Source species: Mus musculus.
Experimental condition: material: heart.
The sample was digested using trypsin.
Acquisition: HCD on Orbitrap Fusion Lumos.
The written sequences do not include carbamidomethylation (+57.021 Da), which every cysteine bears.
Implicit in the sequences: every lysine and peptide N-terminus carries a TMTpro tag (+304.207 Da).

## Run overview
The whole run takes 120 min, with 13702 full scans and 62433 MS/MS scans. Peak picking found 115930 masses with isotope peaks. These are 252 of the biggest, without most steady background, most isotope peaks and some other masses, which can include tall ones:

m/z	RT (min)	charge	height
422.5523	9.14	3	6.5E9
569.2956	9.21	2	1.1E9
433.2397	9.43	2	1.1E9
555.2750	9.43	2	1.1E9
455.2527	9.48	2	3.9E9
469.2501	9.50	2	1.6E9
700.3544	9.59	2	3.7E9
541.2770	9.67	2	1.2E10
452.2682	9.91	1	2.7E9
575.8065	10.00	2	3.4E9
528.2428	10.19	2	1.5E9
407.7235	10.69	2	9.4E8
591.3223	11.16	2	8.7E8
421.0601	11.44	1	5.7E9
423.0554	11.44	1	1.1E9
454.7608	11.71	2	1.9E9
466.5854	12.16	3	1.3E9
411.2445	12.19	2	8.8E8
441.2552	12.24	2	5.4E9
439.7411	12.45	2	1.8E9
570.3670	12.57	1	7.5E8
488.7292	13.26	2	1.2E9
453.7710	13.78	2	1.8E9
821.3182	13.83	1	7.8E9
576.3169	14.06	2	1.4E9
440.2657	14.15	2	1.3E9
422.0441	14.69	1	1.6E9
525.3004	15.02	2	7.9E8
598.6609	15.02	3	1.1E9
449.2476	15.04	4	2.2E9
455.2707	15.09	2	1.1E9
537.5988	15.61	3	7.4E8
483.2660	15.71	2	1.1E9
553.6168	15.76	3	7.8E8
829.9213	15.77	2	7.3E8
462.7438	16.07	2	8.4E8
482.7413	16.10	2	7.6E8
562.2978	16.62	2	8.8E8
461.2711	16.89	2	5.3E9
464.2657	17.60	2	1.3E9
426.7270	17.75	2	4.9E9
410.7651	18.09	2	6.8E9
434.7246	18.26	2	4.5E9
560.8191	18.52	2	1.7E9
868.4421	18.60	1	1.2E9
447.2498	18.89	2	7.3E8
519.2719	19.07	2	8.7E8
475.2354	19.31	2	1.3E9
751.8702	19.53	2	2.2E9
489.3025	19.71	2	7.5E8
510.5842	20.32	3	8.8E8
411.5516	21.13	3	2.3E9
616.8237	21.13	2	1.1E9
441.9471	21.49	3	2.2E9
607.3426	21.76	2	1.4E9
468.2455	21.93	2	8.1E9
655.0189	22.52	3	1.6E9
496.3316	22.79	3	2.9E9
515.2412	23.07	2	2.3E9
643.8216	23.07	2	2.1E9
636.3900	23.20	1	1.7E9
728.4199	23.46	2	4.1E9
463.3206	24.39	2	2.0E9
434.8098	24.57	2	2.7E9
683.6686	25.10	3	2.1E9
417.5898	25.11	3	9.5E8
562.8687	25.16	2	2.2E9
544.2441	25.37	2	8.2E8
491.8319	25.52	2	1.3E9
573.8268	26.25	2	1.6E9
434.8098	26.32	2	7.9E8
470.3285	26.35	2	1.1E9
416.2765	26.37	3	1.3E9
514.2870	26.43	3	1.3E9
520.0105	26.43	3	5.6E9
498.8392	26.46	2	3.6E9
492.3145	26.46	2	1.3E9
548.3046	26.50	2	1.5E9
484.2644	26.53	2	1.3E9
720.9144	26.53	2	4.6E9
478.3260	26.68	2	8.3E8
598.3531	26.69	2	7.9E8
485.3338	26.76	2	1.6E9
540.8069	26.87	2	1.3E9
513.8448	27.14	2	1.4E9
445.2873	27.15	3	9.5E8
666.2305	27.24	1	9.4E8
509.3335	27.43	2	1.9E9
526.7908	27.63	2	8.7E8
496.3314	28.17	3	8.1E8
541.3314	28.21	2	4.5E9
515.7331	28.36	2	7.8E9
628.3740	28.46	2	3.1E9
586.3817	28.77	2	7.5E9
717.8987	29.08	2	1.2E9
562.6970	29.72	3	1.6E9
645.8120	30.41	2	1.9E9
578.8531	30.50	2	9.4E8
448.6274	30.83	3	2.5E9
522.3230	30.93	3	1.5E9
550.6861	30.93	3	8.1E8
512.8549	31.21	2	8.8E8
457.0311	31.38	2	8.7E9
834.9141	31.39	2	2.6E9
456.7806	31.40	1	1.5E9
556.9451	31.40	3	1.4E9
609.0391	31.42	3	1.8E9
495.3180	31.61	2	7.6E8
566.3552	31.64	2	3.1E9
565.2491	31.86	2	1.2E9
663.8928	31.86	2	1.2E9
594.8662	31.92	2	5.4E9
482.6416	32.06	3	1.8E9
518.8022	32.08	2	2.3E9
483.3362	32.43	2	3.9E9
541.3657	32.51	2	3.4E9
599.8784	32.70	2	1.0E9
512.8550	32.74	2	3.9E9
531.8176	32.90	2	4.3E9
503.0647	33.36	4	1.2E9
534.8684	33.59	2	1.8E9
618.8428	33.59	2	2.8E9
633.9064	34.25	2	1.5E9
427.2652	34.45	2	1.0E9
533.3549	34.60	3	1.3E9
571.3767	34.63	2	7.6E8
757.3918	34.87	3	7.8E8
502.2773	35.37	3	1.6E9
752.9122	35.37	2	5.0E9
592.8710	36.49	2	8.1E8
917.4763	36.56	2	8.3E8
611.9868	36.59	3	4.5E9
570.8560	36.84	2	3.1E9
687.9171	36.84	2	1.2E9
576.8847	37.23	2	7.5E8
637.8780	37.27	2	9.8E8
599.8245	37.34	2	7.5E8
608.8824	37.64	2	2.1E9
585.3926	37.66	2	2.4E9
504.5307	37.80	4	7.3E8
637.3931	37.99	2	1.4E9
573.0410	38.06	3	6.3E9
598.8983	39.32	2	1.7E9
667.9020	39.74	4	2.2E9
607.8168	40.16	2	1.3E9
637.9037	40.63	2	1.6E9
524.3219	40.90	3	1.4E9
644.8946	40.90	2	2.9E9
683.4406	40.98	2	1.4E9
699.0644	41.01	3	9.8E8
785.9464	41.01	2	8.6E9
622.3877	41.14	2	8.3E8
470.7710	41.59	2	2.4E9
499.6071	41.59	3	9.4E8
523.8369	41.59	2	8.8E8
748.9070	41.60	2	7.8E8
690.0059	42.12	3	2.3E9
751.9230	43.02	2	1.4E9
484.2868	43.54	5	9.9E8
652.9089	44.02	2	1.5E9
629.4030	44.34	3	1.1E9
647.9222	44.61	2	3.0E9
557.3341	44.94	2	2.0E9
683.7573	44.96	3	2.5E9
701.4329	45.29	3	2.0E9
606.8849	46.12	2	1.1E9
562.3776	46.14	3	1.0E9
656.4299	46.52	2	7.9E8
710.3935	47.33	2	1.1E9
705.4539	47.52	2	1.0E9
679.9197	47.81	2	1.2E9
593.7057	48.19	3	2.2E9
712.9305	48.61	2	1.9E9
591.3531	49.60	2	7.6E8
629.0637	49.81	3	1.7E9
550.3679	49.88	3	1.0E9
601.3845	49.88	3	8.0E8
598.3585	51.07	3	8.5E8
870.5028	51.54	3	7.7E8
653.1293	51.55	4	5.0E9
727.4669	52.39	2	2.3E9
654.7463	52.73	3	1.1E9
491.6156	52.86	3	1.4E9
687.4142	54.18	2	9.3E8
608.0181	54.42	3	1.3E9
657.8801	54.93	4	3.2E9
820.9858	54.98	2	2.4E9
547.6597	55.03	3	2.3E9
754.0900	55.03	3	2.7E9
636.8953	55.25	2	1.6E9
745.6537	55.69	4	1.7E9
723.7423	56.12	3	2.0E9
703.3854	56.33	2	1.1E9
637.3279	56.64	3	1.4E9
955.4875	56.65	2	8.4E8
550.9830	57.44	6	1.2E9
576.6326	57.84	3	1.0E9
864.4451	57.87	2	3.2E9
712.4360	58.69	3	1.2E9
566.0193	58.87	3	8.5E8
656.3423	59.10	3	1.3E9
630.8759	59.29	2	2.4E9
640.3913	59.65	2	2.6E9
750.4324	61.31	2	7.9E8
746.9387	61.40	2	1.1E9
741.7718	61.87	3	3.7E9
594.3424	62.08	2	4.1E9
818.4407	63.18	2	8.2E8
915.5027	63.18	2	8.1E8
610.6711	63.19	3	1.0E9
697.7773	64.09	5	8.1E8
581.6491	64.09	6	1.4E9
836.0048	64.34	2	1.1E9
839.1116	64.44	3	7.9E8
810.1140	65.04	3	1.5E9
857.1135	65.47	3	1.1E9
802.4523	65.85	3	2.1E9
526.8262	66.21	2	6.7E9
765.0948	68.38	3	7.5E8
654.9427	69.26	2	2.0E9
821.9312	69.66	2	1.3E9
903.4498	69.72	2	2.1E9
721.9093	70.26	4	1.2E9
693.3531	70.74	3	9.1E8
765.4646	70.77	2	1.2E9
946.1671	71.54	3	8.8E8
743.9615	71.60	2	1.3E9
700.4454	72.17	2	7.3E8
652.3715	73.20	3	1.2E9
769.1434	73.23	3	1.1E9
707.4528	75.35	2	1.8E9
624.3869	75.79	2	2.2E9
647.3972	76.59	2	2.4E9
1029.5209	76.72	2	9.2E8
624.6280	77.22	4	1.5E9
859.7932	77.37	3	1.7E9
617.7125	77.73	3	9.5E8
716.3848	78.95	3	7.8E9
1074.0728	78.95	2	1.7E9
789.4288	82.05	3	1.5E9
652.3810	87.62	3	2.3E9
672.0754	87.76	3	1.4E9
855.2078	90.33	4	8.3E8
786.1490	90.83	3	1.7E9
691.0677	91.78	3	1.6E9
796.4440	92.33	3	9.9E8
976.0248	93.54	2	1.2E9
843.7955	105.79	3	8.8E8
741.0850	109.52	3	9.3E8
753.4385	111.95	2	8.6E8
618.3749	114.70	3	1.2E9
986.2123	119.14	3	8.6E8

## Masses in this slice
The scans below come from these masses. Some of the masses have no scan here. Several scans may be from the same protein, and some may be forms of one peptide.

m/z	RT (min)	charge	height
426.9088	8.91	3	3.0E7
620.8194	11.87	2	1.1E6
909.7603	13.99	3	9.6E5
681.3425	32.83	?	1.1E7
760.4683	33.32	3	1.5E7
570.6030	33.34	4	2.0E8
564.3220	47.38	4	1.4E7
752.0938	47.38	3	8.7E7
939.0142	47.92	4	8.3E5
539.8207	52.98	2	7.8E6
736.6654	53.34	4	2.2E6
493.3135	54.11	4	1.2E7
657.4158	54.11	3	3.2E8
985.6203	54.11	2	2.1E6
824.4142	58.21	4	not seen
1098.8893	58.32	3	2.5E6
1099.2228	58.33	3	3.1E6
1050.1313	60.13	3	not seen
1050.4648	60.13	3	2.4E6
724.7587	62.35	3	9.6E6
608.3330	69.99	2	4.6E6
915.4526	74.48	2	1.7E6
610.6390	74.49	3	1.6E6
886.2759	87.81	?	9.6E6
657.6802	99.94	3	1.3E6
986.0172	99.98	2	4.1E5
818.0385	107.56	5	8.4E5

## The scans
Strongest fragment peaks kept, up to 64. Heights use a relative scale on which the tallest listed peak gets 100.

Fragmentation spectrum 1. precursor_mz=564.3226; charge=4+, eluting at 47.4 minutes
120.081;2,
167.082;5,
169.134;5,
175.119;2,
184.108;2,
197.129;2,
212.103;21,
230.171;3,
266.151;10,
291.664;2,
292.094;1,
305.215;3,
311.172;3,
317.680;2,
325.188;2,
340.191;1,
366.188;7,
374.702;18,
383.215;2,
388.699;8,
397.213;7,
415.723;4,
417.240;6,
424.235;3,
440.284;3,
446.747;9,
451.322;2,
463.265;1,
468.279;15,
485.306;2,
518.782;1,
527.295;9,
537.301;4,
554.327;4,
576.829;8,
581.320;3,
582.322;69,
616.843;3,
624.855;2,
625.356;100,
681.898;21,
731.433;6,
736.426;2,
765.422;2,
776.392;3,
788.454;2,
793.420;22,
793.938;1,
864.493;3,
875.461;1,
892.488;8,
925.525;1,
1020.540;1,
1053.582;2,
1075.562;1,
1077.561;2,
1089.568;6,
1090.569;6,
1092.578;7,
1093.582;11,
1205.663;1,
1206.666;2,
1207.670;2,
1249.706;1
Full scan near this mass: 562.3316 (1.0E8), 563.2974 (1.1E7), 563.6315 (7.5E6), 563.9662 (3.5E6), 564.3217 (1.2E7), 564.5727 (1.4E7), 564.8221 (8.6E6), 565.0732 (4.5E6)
Interpreted peaks: 175.119 y1 +R; 925.525 y5; 463.265 y5++; 1053.582 y6 +Q; 527.295 y6++; 576.829 y7++ +V; 1249.706 y8 +P; 625.356 y8++; 417.240 y8+++; 681.898 y9++ +L; 731.433 y10++ +V; 788.454 y11++ +N; 468.279 b1 +Y; 582.322 b2 +N; 793.420 b4 +PN; 892.488 b5 +V; 518.782 y6-NH3++; 616.843 y8-NH3++; 776.392 b4-NH3; 875.461 b5-NH3; 440.284 a1; 554.327 a2; 765.422 a4; 864.493 a5; 169.134 internal-PV-CO; 184.108 internal-NP-CO; 197.129 internal-PV; 212.103 internal-NP; 311.172 internal-PNV; 325.188 internal-PVQ; 305.215 intact tag
Candidate peptides:
#1 YNPNVLPVQCTGKR [confident, 99%]
From: Sodium/potassium-transporting ATPase subunit beta-1 (Atp1b1, P14094)

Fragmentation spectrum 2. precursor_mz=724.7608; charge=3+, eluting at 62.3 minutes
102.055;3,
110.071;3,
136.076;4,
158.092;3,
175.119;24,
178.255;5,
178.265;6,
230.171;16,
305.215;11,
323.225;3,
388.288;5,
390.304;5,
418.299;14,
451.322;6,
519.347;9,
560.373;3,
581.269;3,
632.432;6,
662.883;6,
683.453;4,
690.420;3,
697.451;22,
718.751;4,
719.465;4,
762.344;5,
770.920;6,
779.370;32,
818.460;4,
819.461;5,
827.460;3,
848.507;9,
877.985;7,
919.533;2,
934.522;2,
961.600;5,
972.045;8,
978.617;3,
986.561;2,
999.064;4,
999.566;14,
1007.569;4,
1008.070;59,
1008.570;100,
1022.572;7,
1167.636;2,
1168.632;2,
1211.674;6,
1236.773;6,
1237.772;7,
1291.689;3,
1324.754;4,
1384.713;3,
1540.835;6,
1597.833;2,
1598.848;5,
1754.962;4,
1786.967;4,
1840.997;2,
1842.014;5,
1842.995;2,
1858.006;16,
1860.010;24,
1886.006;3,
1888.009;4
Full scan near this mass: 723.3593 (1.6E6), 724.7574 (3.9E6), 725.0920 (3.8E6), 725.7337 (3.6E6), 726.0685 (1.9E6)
Interpreted peaks: 175.119 y1 +R; 581.269 y4 +YQD; 779.370 y6 +PT; 1211.674 y7 +K; 1324.754 y8 +L; 662.883 y8++; 1540.835 y10 +SE; 770.920 y10++; 827.460 y11++ +I; 1754.962 y12 +T; 877.985 y12++; 418.299 b1 +L; 519.347 b2 +T; 632.432 b3 +I; 719.465 b4 +S; 848.507 b5 +E; 961.600 b6 +L; 697.451 b7++ +K; 158.092 y1-NH3; 762.344 y6-NH3; 818.460 y11-H2O++; 390.304 a1; 718.751 prec-H2O+++; 102.055 imm E; 136.076 imm Y; 305.215 intact tag
Candidate peptides:
#1 LTISELKPTYQDR [confident, 99%]
From: Sodium/potassium-transporting ATPase subunit beta-1 (Atp1b1, P14094)

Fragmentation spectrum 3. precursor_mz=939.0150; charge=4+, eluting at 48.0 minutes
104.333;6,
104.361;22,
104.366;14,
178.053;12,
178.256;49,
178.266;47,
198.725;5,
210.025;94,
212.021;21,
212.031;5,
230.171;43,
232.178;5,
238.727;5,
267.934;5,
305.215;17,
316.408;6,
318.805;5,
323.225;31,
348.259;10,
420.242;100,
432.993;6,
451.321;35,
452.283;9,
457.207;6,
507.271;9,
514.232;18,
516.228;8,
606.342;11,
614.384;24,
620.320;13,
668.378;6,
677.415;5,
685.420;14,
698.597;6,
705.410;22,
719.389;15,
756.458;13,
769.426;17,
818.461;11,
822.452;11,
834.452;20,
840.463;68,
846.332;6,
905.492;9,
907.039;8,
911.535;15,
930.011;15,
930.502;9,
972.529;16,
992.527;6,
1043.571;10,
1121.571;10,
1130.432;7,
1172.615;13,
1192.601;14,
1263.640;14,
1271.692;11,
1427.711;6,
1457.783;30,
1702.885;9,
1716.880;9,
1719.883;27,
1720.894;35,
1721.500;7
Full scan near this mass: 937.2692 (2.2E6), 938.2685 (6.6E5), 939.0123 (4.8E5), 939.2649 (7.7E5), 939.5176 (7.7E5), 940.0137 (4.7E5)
Interpreted peaks: nothing assigned
Candidate peptides: unassigned

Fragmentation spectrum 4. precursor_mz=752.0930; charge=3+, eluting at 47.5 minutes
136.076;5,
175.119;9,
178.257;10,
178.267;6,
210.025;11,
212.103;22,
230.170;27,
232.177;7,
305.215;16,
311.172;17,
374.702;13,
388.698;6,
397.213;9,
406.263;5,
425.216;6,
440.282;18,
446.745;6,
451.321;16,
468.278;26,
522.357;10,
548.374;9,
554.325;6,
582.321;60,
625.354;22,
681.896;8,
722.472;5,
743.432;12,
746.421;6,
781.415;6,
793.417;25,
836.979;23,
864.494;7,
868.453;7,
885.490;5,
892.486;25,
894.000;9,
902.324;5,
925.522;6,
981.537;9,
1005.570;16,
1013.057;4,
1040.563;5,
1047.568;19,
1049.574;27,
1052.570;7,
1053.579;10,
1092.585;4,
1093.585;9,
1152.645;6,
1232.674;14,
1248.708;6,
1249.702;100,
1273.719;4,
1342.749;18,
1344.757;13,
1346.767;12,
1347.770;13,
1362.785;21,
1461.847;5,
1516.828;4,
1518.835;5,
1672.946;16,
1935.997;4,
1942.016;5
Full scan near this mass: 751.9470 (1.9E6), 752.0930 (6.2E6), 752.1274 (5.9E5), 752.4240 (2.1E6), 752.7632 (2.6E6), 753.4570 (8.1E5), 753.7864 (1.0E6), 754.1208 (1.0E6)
Same neutral mass as scan 1, at another charge and at about the same time. The peaks in common include that scan's b4, b5, y1, y5, y6, y8, y8++ and y9++.
Interpreted peaks: 175.119 y1 +R; 925.522 y5; 1053.579 y6 +Q; 1152.645 y7 +V; 1249.702 y8 +P; 625.354 y8++; 1362.785 y9 +L; 681.896 y9++; 1461.847 y10 +V; 1672.946 y12 +PN; 836.979 y12++; 894.000 y13++ +N; 468.278 b1 +Y; 582.321 b2 +N; 793.417 b4 +PN; 892.486 b5 +V; 1005.570 b6 +L; 1232.674 y8-NH3; 885.490 y13-NH3++; 440.282 a1; 554.325 a2; 864.494 a5; 746.421 prec-NH3+++; 212.103 internal-NP; 311.172 internal-PNV; 425.216 internal-NPNV; 136.076 imm Y; 305.215 intact tag
Candidate peptides:
#1 YNPNVLPVQCTGKR [confident, 99%]
From: Sodium/potassium-transporting ATPase subunit beta-1 (Atp1b1, P14094)

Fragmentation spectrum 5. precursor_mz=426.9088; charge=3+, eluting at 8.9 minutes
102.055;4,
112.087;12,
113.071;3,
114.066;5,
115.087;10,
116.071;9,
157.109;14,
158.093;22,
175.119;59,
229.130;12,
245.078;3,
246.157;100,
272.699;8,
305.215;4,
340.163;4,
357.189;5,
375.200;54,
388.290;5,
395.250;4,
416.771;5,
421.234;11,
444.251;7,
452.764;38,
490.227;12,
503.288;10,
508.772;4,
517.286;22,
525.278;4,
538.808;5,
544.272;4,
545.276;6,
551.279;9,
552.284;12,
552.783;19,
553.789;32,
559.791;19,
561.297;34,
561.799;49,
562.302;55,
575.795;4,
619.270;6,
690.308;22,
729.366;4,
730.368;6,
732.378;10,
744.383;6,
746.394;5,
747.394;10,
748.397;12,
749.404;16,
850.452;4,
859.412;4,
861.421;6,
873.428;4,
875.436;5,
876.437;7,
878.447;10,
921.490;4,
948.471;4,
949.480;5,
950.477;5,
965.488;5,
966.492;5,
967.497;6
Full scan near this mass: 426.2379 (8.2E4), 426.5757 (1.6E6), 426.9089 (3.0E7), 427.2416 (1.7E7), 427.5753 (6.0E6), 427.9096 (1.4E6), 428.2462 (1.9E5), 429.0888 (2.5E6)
Interpreted peaks: nothing assigned
Candidate peptides: no reliable match

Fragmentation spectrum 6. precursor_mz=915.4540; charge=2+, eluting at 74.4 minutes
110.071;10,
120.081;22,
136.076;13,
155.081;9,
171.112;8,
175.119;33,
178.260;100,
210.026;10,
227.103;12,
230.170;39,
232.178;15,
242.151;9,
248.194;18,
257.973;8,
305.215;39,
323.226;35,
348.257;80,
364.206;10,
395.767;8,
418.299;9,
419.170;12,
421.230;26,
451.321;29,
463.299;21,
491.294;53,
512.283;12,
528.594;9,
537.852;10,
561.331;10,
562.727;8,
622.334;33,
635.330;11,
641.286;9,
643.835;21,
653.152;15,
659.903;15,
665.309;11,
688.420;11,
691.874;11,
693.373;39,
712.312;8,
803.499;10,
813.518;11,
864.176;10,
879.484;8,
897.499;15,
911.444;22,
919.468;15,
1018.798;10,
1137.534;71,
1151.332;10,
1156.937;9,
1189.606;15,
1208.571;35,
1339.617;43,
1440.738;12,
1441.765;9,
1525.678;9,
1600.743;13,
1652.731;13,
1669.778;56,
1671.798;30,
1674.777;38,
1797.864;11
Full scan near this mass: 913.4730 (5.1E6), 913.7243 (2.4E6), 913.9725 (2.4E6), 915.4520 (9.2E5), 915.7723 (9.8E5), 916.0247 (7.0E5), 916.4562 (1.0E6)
Interpreted peaks: 175.119 y1 +R; 665.309 y5; 911.444 y7 +VF; 1137.534 y9 +PE; 1208.571 y10 +A; 1339.617 y11 +M; 491.294 b1 +W; 622.334 b2 +M; 693.373 b3 +A; 919.468 b5 +PE; 419.170 y3-NH3; 463.299 a1; 120.081 imm F; 305.215 intact tag
Candidate peptides:
#1 WMAPEVFTQCTR [confident, 99%]
From: Serine/threonine-protein kinase TNNI3K (Tnni3k, Q5GIG6)

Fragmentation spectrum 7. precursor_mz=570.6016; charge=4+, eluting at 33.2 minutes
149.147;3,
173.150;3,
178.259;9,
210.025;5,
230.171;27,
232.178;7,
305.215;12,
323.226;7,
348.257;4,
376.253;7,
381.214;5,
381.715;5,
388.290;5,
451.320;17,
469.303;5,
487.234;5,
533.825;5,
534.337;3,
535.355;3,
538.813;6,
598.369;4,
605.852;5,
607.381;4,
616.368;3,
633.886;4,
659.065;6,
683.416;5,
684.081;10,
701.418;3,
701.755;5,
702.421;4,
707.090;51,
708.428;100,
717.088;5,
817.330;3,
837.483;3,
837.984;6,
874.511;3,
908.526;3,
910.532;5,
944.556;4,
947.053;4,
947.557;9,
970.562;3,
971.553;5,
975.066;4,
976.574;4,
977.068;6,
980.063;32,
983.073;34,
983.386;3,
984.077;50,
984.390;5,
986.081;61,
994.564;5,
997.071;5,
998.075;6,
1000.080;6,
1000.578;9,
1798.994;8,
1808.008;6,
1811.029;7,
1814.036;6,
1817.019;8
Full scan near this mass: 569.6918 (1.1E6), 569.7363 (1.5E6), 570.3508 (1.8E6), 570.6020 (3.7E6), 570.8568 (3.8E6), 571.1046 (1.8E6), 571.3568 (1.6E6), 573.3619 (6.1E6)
Interpreted peaks: 451.320 y1 +K; 535.355 y3++ +WK; 607.381 y5++ +GS; 376.253 b1 +A; 469.303 b3++ +KE; 533.825 b4++ +E; 605.852 b6++ +GS; 348.257 a1; 305.215 intact tag
Candidate peptides:
#1 AKEEGSWKK [probable, 90%]
From: Sodium/potassium-transporting ATPase subunit beta-1 (Atp1b1, P14094)

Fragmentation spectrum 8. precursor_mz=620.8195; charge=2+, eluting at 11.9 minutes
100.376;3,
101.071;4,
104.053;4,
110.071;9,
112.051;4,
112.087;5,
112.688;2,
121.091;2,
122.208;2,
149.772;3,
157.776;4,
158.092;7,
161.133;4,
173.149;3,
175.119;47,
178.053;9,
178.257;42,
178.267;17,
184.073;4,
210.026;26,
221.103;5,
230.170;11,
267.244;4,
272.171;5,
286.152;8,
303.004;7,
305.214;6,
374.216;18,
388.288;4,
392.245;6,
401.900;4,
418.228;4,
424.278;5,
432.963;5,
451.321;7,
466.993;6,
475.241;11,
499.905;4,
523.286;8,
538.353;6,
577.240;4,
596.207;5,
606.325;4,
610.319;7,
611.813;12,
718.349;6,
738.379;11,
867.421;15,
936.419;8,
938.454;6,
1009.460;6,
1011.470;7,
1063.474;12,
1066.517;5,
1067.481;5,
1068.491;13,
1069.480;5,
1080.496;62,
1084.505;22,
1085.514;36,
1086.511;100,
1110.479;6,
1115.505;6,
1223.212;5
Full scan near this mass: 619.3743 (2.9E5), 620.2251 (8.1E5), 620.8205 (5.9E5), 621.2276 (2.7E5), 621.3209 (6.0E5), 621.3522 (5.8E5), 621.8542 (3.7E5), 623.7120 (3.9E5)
Interpreted peaks: 175.119 y1 +R; 374.216 y3 +AQ; 718.349 y6 +SQE; 392.245 b1 +S; 523.286 b2 +M; 610.319 b3 +S; 738.379 b4 +Q; 867.421 b5 +E; 938.454 b6 +A; 1066.517 b7 +Q; 158.092 y1-NH3; 286.152 y2-NH3; 611.813 prec-H2O++; 101.071 imm Q; 104.053 imm M; 112.087 imm R-NH3; 305.214 intact tag
Candidate peptides:
#1 SMSQEAQR [confident, 99%]
From: Telethonin (Tcap, O70548)

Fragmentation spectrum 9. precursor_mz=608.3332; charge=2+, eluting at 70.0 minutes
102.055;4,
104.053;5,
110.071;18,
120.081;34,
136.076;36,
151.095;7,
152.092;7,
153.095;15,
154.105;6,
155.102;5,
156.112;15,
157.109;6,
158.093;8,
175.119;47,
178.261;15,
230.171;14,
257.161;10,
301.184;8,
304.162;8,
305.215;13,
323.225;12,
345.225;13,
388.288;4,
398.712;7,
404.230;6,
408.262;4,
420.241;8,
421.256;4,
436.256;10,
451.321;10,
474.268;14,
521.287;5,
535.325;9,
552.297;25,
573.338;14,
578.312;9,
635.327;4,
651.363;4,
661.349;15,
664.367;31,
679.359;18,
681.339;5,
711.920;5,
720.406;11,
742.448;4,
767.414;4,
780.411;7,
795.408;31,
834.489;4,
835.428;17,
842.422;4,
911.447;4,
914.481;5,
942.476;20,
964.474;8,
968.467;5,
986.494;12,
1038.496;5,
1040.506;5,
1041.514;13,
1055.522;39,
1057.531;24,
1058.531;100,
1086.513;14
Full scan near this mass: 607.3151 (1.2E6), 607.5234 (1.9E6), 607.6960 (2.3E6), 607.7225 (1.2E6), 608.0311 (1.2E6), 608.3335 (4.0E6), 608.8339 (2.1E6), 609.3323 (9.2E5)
Interpreted peaks: 175.119 y1 +R; 421.256 y3 +FV; 552.297 y4 +M; 681.339 y5 +E; 780.411 y6 +V; 436.256 b1 +M; 535.325 b2 +V; 664.367 b3 +E; 795.408 b4 +M; 942.476 b5 +F; 157.109 y1-H2O; 158.093 y1-NH3; 257.161 y2-NH3; 404.230 y3-NH3; 408.262 a1; 767.414 a4; 914.481 a5; 102.055 imm E; 104.053 imm M; 120.081 imm F; 305.215 intact tag
Candidate peptides:
#1 MVEMFVR [confident, 99%]
From: BRISC and BRCA1-A complex member 1 (Babam1, Q3UI43)

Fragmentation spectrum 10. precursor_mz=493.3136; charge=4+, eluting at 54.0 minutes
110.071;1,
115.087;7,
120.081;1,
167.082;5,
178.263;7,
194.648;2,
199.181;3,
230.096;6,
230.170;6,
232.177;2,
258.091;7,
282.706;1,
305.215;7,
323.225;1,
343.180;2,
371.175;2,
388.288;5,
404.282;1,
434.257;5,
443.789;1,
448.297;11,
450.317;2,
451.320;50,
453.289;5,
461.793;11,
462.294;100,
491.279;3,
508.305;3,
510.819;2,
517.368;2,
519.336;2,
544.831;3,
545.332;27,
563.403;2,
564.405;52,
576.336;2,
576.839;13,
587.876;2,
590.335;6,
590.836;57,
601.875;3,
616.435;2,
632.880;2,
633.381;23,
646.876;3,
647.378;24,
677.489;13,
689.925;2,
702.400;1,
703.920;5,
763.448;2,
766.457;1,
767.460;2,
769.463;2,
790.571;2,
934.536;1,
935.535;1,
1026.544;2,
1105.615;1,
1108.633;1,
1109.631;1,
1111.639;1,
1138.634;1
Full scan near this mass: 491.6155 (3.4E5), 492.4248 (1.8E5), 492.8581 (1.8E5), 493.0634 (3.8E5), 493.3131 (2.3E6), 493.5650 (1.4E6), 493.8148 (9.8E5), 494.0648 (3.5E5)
Interpreted peaks: 451.320 y1 +K; 564.405 y2 +I; 282.706 y2++; 677.489 y3 +I; 790.571 y4 +I; 434.257 b1 +E; 491.279 b2 +G; 462.294 b3++ +K; 510.819 b4++ +P; 590.836 b5++ +C; 647.378 b6++ +I; 703.920 b7++ +I; 453.289 b3-H2O++; 230.096 internal-PC-CO; 258.091 internal-PC; 371.175 internal-PCI; 305.215 intact tag
Candidate peptides:
#1 EGKPCIIIK [confident, 99%]
From: Sodium/potassium-transporting ATPase subunit beta-1 (Atp1b1, P14094)

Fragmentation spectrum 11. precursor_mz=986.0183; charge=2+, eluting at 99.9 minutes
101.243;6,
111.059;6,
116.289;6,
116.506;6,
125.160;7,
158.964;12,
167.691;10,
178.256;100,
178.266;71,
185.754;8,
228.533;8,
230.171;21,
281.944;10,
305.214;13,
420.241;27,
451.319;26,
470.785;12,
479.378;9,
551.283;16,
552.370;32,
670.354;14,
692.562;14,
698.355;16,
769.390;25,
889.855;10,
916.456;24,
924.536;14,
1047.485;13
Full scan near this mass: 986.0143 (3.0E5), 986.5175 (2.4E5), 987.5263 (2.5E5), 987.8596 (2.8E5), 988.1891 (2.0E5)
Interpreted peaks: 451.319 y1 +K; 552.370 y2 +T; 924.536 y6; 420.241 b1 +D; 551.283 b2 +M; 698.355 b3 +F; 769.390 b4 +A; 916.456 b5 +F; 1047.485 b6 +M; 670.354 a3; 305.214 intact tag
Candidate peptides:
#1 DMFAFMGSLDTK [confident, 99%]
From: BRISC and BRCA1-A complex member 1 (Babam1, Q3UI43)

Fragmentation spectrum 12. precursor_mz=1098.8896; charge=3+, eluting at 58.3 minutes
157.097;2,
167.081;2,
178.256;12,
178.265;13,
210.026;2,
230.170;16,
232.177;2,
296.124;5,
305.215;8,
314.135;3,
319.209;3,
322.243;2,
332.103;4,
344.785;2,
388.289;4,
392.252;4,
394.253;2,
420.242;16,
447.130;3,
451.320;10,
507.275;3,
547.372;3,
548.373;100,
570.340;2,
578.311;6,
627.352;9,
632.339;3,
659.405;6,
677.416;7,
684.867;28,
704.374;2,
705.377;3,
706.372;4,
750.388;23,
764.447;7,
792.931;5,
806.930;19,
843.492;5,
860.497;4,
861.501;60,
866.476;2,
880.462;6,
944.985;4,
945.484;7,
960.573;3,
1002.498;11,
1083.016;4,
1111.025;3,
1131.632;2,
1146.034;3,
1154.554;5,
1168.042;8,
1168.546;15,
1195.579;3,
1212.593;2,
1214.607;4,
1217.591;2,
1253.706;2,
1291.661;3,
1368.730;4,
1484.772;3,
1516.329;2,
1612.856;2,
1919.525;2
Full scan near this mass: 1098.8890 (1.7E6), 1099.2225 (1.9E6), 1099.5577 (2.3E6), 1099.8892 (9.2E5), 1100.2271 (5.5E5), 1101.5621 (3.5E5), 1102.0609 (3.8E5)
Interpreted peaks: 451.320 y1 +K; 548.373 y2 +P; 677.416 y3 +E; 764.447 y4 +S; 861.501 y5 +P; 960.573 y6 +V; 1131.632 y8 +GN; 1291.661 y9 +C; 420.242 b1 +D; 507.275 b2 +S; 578.311 b3 +A; 706.372 b4 +Q; 1253.706 b6 +KD; 627.352 b6++; 1368.730 b7 +D; 684.867 b7++; 750.388 b8++ +M; 1612.856 b9 +I; 806.930 b9++; 880.462 b10++ +F; 944.985 b11++ +E; 1002.498 b12++ +D; 1111.025 b14++ +CG; 1168.042 b15++ +N; 1217.591 b16++ +V; 659.405 y3-H2O; 843.492 y5-H2O; 296.124 internal-PSE-H2O; 314.135 internal-PSE; 332.103 internal-CGN; 447.130 internal-DCGN; 305.215 intact tag; 945.484 b11++ isotope; 1168.546 b15++ isotope
Candidate peptides:
#1 DSAQKDDMIFEDCGNVPSEPK [confident, 99%]
From: Sodium/potassium-transporting ATPase subunit beta-1 (Atp1b1, P14094)

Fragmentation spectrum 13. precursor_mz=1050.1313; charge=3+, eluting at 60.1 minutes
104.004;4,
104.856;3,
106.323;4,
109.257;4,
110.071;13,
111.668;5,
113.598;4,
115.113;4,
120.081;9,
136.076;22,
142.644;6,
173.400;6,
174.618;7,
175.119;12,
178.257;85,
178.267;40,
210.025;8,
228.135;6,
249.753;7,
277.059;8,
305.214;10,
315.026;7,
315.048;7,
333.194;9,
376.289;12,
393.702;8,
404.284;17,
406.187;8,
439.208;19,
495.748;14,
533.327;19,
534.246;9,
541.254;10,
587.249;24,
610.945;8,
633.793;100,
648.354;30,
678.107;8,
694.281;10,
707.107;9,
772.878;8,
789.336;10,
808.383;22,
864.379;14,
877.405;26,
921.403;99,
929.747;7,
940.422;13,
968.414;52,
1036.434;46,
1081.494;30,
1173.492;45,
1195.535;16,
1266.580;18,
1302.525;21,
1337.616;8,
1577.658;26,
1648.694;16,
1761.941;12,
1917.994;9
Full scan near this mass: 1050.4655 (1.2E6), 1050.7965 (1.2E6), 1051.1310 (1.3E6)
Interpreted peaks: 175.119 y1 +R; 406.187 y3 +AC; 534.246 y4 +Q; 694.281 y5 +C; 864.379 y7 +GL; 921.403 y8 +G; 1036.434 y9 +D; 1173.492 y10 +H; 587.249 y10++; 1302.525 y11 +E; 1577.658 y13 +FQ; 789.336 y13++; 1648.694 y14 +A; 404.284 b1 +V; 533.327 b2 +E; 648.354 b3 +D; 808.383 b4 +C; 968.414 b5 +C; 1081.494 b6 +L; 1195.535 b7 +N; 1266.580 b8 +A; 1337.616 b9 +A; 376.289 a1; 940.422 a5; 228.135 internal-LN; 110.071 imm H; 120.081 imm F; 136.076 imm Y; 305.214 intact tag
Candidate peptides:
#1 VEDCCLNAAYAFQEHDGGLCQACR [confident, 99%]
From: Properdin (Cfp, P11680)

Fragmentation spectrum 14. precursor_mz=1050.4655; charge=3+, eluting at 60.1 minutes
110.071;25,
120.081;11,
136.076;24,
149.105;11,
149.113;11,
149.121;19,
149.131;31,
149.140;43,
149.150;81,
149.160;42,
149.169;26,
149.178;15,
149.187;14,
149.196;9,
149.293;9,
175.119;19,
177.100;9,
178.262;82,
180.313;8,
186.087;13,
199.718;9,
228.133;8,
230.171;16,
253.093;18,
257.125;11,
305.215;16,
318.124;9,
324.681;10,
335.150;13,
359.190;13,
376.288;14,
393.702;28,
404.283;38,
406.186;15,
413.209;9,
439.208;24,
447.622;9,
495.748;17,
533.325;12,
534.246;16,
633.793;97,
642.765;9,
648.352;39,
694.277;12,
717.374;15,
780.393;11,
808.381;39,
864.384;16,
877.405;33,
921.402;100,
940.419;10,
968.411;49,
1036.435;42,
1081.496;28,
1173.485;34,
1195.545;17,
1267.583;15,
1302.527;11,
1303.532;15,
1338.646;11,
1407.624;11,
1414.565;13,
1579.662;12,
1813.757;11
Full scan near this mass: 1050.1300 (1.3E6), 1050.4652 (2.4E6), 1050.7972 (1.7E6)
Interpreted peaks: 175.119 y1 +R; 335.150 y2 +C; 406.186 y3 +A; 534.246 y4 +Q; 694.277 y5 +C; 864.384 y7 +GL; 921.402 y8 +G; 1036.435 y9 +D; 1173.485 y10 +H; 1302.527 y11 +E; 404.283 b1 +V; 533.325 b2 +E; 648.352 b3 +D; 808.381 b4 +C; 968.411 b5 +C; 1081.496 b6 +L; 1195.545 b7 +N; 1407.624 b22++; 318.124 y2-NH3; 642.765 y11-H2O++; 376.288 a1; 780.393 a4; 940.419 a5; 186.087 internal-NA; 228.133 internal-LN; 253.093 internal-HD; 257.125 internal-NAA; 110.071 imm H; 120.081 imm F; 136.076 imm Y; 305.215 intact tag; 1303.532 y11 isotope
Candidate peptides:
#1 VEDCCLNAAYAFQEHDGGLCQACR isolated at M+1 [confident, 99%]
From: Properdin (Cfp, P11680)

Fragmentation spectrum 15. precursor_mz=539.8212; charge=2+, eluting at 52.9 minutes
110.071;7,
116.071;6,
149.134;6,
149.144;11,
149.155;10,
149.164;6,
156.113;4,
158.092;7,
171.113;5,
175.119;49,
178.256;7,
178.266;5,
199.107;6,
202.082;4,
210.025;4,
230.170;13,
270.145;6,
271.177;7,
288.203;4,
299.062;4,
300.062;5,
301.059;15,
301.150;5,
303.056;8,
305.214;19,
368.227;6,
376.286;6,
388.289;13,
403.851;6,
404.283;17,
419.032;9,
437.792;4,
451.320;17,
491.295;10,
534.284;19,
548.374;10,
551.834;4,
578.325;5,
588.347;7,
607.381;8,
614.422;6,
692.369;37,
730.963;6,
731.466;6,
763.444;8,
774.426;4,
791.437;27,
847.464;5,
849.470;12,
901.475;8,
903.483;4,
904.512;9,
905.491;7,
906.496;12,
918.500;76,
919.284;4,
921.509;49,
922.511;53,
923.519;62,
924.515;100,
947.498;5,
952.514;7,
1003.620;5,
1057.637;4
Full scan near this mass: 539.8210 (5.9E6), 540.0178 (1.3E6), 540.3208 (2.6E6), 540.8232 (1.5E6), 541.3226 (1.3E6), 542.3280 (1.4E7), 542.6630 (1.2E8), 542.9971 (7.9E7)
Interpreted peaks: nothing assigned
Candidate peptides: unknown

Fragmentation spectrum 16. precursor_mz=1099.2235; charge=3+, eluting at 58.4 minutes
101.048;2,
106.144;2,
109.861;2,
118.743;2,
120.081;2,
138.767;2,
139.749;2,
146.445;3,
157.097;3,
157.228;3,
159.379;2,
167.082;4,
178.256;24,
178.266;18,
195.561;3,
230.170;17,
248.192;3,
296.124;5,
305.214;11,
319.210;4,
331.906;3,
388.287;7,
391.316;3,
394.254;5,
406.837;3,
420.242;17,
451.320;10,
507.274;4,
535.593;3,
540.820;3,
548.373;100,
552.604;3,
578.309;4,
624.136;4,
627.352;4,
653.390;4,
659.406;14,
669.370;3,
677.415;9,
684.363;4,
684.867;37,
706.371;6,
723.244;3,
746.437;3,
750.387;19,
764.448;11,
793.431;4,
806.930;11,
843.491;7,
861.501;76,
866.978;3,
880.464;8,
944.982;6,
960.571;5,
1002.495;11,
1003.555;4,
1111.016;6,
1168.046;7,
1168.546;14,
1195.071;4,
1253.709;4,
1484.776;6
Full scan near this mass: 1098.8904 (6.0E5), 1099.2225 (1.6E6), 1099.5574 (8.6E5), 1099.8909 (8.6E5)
Interpreted peaks: 451.320 y1 +K; 548.373 y2 +P; 677.415 y3 +E; 764.448 y4 +S; 861.501 y5 +P; 960.571 y6 +V; 420.242 b1 +D; 507.274 b2 +S; 578.309 b3 +A; 706.371 b4 +Q; 1253.709 b6 +KD; 627.352 b6++; 684.867 b7++ +D; 750.387 b8++ +M; 806.930 b9++ +I; 880.464 b10++ +F; 944.982 b11++ +E; 1002.495 b12++ +D; 1111.016 b14++ +CG; 1168.046 b15++ +N; 659.406 y3-H2O; 746.437 y4-H2O; 843.491 y5-H2O; 120.081 imm F; 305.214 intact tag; 1168.546 b15++ isotope
Candidate peptides:
#1 DSAQKDDMIFEDCGNVPSEPK isolated at M+1 [confident, 98%]
From: Sodium/potassium-transporting ATPase subunit beta-1 (Atp1b1, P14094)

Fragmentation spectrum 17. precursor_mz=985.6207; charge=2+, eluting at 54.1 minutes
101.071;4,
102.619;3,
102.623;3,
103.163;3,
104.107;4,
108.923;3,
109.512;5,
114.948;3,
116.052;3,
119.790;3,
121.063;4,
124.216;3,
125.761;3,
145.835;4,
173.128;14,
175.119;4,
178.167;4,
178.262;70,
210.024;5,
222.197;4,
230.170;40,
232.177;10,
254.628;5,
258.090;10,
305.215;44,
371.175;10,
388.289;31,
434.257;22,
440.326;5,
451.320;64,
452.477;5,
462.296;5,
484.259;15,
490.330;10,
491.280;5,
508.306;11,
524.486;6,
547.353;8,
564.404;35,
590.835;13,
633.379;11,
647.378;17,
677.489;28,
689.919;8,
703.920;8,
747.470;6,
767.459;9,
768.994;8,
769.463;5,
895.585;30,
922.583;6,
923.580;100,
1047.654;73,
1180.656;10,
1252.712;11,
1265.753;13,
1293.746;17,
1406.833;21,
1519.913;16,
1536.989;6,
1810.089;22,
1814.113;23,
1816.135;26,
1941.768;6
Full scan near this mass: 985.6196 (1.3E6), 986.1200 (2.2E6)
Same neutral mass as scan 10, at another charge and at about the same time. Recurring here: scan 10's b1, b2, b5++, b6++, b7++, y1, y2 and y3.
Interpreted peaks: 451.320 y1 +K; 564.404 y2 +I; 677.489 y3 +I; 1047.654 y6 +PCI; 1536.989 y8 +GK; 768.994 y8++; 434.257 b1 +E; 491.280 b2 +G; 923.580 b3 +K; 1180.656 b5 +PC; 590.835 b5++; 1293.746 b6 +I; 647.378 b6++; 1406.833 b7 +I; 703.920 b7++; 1519.913 b8 +I; 895.585 a3; 1265.753 a6; 258.090 internal-PC; 371.175 internal-PCI; 484.259 internal-PCII; 490.330 internal-GK; 305.215 intact tag
Candidate peptides:
#1 EGKPCIIIK [confident, 99%]
From: Sodium/potassium-transporting ATPase subunit beta-1 (Atp1b1, P14094)

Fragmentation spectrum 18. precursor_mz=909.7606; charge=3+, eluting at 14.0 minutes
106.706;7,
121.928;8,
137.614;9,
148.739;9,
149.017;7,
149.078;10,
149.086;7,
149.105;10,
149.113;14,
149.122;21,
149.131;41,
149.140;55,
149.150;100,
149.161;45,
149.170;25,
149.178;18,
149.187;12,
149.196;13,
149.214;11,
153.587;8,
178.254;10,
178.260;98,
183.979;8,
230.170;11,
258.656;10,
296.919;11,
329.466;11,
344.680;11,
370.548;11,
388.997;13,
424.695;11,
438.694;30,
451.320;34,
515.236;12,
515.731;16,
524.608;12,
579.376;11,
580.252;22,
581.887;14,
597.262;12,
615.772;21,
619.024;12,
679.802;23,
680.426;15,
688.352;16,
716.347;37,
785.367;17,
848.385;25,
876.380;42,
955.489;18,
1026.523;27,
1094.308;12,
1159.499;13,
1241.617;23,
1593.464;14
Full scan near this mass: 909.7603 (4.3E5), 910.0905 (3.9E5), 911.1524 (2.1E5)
Interpreted peaks: 451.320 y1 +K; 579.376 y2 +Q; 680.426 y3 +T; 955.489 y5 +CD; 1026.523 y6 +A; 1241.617 y8 +SQ; 716.347 b4; 876.380 b5 +C; 438.694 b5++; 515.731 b7++ +PG; 1159.499 b8 +E; 580.252 b8++; 615.772 b9++ +A; 679.802 b10++ +Q; 688.352 a4; 848.385 a5
Candidate peptides:
#1 CGGHCPGEAQQSQACDTQK [confident, 99%]
From: Properdin (Cfp, P11680)

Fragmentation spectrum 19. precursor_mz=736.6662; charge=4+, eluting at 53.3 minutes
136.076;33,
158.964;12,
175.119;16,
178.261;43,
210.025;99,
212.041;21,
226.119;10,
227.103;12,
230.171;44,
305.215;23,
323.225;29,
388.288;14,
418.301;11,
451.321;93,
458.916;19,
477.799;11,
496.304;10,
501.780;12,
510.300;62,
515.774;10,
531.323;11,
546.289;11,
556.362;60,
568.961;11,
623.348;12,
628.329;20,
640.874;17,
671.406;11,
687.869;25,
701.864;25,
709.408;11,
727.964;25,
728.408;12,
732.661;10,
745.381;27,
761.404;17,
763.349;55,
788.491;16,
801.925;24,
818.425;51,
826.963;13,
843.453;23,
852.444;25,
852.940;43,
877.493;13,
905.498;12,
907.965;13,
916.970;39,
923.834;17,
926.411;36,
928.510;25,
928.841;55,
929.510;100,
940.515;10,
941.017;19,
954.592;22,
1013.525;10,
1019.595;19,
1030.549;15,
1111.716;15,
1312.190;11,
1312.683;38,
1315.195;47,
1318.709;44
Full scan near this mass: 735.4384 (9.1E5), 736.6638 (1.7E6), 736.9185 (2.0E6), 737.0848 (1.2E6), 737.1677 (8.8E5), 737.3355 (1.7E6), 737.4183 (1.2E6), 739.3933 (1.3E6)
Interpreted peaks: 451.321 y1 +K; 1111.716 y4 +PMK; 556.362 y4++; 671.406 y6++ +TE; 1030.549 b6; 515.774 b6++; 628.329 b8++ +PQ; 701.864 b9++ +F; 745.381 b10++ +S; 801.925 b11++ +L; 852.444 b12++ +T; 916.970 b13++ +E; 531.323 b2-NH3; 1013.525 b6-NH3; 907.965 b13-H2O++; 305.215 intact tag; 852.940 b12++ isotope
Candidate peptides:
#1 SRPPCQPQFSLTEPMKK [confident, 99%]
From: BRISC and BRCA1-A complex member 1 (Babam1, Q3UI43)

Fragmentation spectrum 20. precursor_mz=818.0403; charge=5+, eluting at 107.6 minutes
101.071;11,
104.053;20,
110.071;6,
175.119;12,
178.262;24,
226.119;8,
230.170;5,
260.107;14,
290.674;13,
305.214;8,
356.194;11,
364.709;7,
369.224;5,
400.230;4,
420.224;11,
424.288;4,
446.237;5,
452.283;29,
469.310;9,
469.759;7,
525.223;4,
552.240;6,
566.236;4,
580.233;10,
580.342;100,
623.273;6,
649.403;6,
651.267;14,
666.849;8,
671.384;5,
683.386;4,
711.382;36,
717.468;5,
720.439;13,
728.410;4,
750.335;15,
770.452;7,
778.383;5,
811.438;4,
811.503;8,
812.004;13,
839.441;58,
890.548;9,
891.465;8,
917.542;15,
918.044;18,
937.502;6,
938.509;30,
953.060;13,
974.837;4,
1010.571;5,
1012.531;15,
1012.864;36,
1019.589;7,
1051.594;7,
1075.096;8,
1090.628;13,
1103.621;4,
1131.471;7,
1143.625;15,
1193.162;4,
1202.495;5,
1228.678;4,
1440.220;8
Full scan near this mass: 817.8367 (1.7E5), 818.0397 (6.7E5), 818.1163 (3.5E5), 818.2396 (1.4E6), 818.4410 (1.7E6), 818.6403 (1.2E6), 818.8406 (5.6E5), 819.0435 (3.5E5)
Interpreted peaks: 175.119 y1 +R; 649.403 y5; 720.439 y6 +A; 890.548 y8 +AV; 1019.589 y9 +E; 1090.628 y10 +A; 811.503 y12++ +KV; 917.542 y14++ +PD; 953.060 y15++ +A; 1010.571 y16++ +D; 1075.096 y17++ +E; 1143.625 y18++ +H; 1193.162 y19++ +V; 1228.678 y20++ +A; 1012.531 y25+++; 452.283 b1 +F; 580.342 b2 +Q; 711.382 b3 +M; 839.441 b4 +Q; 938.509 b5 +V; 1051.594 b6 +L; 424.288 a1; 683.386 a3; 226.119 internal-PQ; 260.107 internal-QM; 580.233 internal-PQCGH; 651.267 internal-PQCGHA; 101.071 imm Q; 104.053 imm M; 110.071 imm H; 305.214 intact tag; 812.004 y12++ isotope; 918.044 y14++ isotope; 1012.864 y25+++ isotope
Candidate peptides:
#1 FQMQVLPQCGHAVHEDAPDKVAEAVATFLIR [confident, 99%]
From: Protein phosphatase methylesterase 1 (Ppme1, Q8BVQ5)

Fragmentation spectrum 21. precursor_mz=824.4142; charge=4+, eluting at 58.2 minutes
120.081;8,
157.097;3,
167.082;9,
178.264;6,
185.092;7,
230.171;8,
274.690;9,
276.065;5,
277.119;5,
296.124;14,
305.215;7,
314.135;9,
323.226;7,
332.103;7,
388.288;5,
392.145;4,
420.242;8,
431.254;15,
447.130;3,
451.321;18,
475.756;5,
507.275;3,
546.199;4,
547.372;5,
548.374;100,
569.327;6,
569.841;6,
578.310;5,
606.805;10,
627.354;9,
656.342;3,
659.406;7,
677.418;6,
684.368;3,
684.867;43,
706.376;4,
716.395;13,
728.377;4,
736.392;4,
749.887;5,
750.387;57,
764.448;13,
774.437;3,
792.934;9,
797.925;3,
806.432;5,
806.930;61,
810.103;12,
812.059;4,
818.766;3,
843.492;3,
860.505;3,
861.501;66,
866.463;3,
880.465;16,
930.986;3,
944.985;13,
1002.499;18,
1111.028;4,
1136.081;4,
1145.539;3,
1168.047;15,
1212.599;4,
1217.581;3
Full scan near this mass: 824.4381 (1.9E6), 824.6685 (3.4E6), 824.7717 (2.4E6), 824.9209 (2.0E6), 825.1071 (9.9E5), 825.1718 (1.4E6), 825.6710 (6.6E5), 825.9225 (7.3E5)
Same neutral mass as scan 12, at another charge and at about the same time. The peaks in common include that scan's b14++, b15++, b16++, y1, y2, y3, y4 and y5.
Interpreted peaks: 451.321 y1 +K; 548.374 y2 +P; 274.690 y2++; 677.418 y3 +E; 764.448 y4 +S; 861.501 y5 +P; 431.254 y5++; 420.242 b1 +D; 507.275 b2 +S; 578.310 b3 +A; 706.376 b4 +Q; 569.841 b5++ +K; 627.354 b6++ +D; 684.867 b7++ +D; 750.387 b8++ +M; 806.930 b9++ +I; 880.465 b10++ +F; 944.985 b11++ +E; 1002.499 b12++ +D; 1111.028 b14++ +CG; 1168.047 b15++ +N; 1217.581 b16++ +V; 659.406 y3-H2O; 843.492 y5-H2O; 797.925 b9-H2O++; 157.097 internal-PS-CO; 167.082 internal-PS-H2O; 185.092 internal-PS; 276.065 internal-DC; 277.119 internal-FE; 296.124 internal-PSE-H2O; 314.135 internal-PSE; 332.103 internal-CGN; 392.145 internal-FED; 447.130 internal-DCGN; 120.081 imm F; 305.215 intact tag
Candidate peptides:
#1 DSAQKDDMIFEDCGNVPSEPK [probable, 90%]
From: Sodium/potassium-transporting ATPase subunit beta-1 (Atp1b1, P14094)

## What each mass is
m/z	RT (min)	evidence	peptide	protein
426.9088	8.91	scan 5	unlabelled	-
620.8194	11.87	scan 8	SMSQEAQR	Tcap
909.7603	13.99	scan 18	CGGHCPGEAQQSQACDTQK	Cfp
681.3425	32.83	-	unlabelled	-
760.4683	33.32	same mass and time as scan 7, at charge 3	AKEEGSWKK	Atp1b1
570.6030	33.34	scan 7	AKEEGSWKK	Atp1b1
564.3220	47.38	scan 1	YNPNVLPVQCTGKR	Atp1b1
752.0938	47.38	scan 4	YNPNVLPVQCTGKR	Atp1b1
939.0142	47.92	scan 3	unlabelled	-
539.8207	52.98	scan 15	unlabelled	-
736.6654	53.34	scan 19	SRPPCQPQFSLTEPMKK	Babam1
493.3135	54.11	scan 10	EGKPCIIIK	Atp1b1
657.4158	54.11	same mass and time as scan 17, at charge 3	EGKPCIIIK	Atp1b1
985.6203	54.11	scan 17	EGKPCIIIK	Atp1b1
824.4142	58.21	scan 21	DSAQKDDMIFEDCGNVPSEPK	Atp1b1
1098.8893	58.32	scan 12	DSAQKDDMIFEDCGNVPSEPK	Atp1b1
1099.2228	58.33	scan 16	DSAQKDDMIFEDCGNVPSEPK isolated at M+1	Atp1b1
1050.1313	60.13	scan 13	VEDCCLNAAYAFQEHDGGLCQACR	Cfp
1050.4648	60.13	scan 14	VEDCCLNAAYAFQEHDGGLCQACR isolated at M+1	Cfp
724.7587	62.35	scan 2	LTISELKPTYQDR	Atp1b1
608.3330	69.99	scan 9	MVEMFVR	Babam1
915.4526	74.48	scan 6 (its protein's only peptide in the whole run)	WMAPEVFTQCTR	Tnni3k (rests on one peptide)
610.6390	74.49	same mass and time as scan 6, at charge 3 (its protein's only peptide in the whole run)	WMAPEVFTQCTR	Tnni3k (rests on one peptide)
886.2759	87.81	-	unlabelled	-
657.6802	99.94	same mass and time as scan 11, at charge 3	DMFAFMGSLDTK	Babam1
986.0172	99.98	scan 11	DMFAFMGSLDTK	Babam1
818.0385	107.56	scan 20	FQMQVLPQCGHAVHEDAPDKVAEAVATFLIR	Ppme1

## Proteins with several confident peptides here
- Scans 1, 2, 4, 7, 10, 12, 16, 17 and 21: 5 peptides of Sodium/potassium-transporting ATPase subunit beta-1 (Atp1b1, P14094). These scans cover residues 6-14, 59-71, 114-134, 171-179 and 205-218 of its 304 residues.
- Scans 9, 11 and 19: 3 peptides of BRISC and BRCA1-A complex member 1 (Babam1, Q3UI43). These scans cover residues 131-137, 222-238 and 267-278 of its 333 residues.
- Scans 13, 14 and 18: 2 peptides of Properdin (Cfp, P11680). These scans cover residues 49-72 and 166-184 of its 464 residues.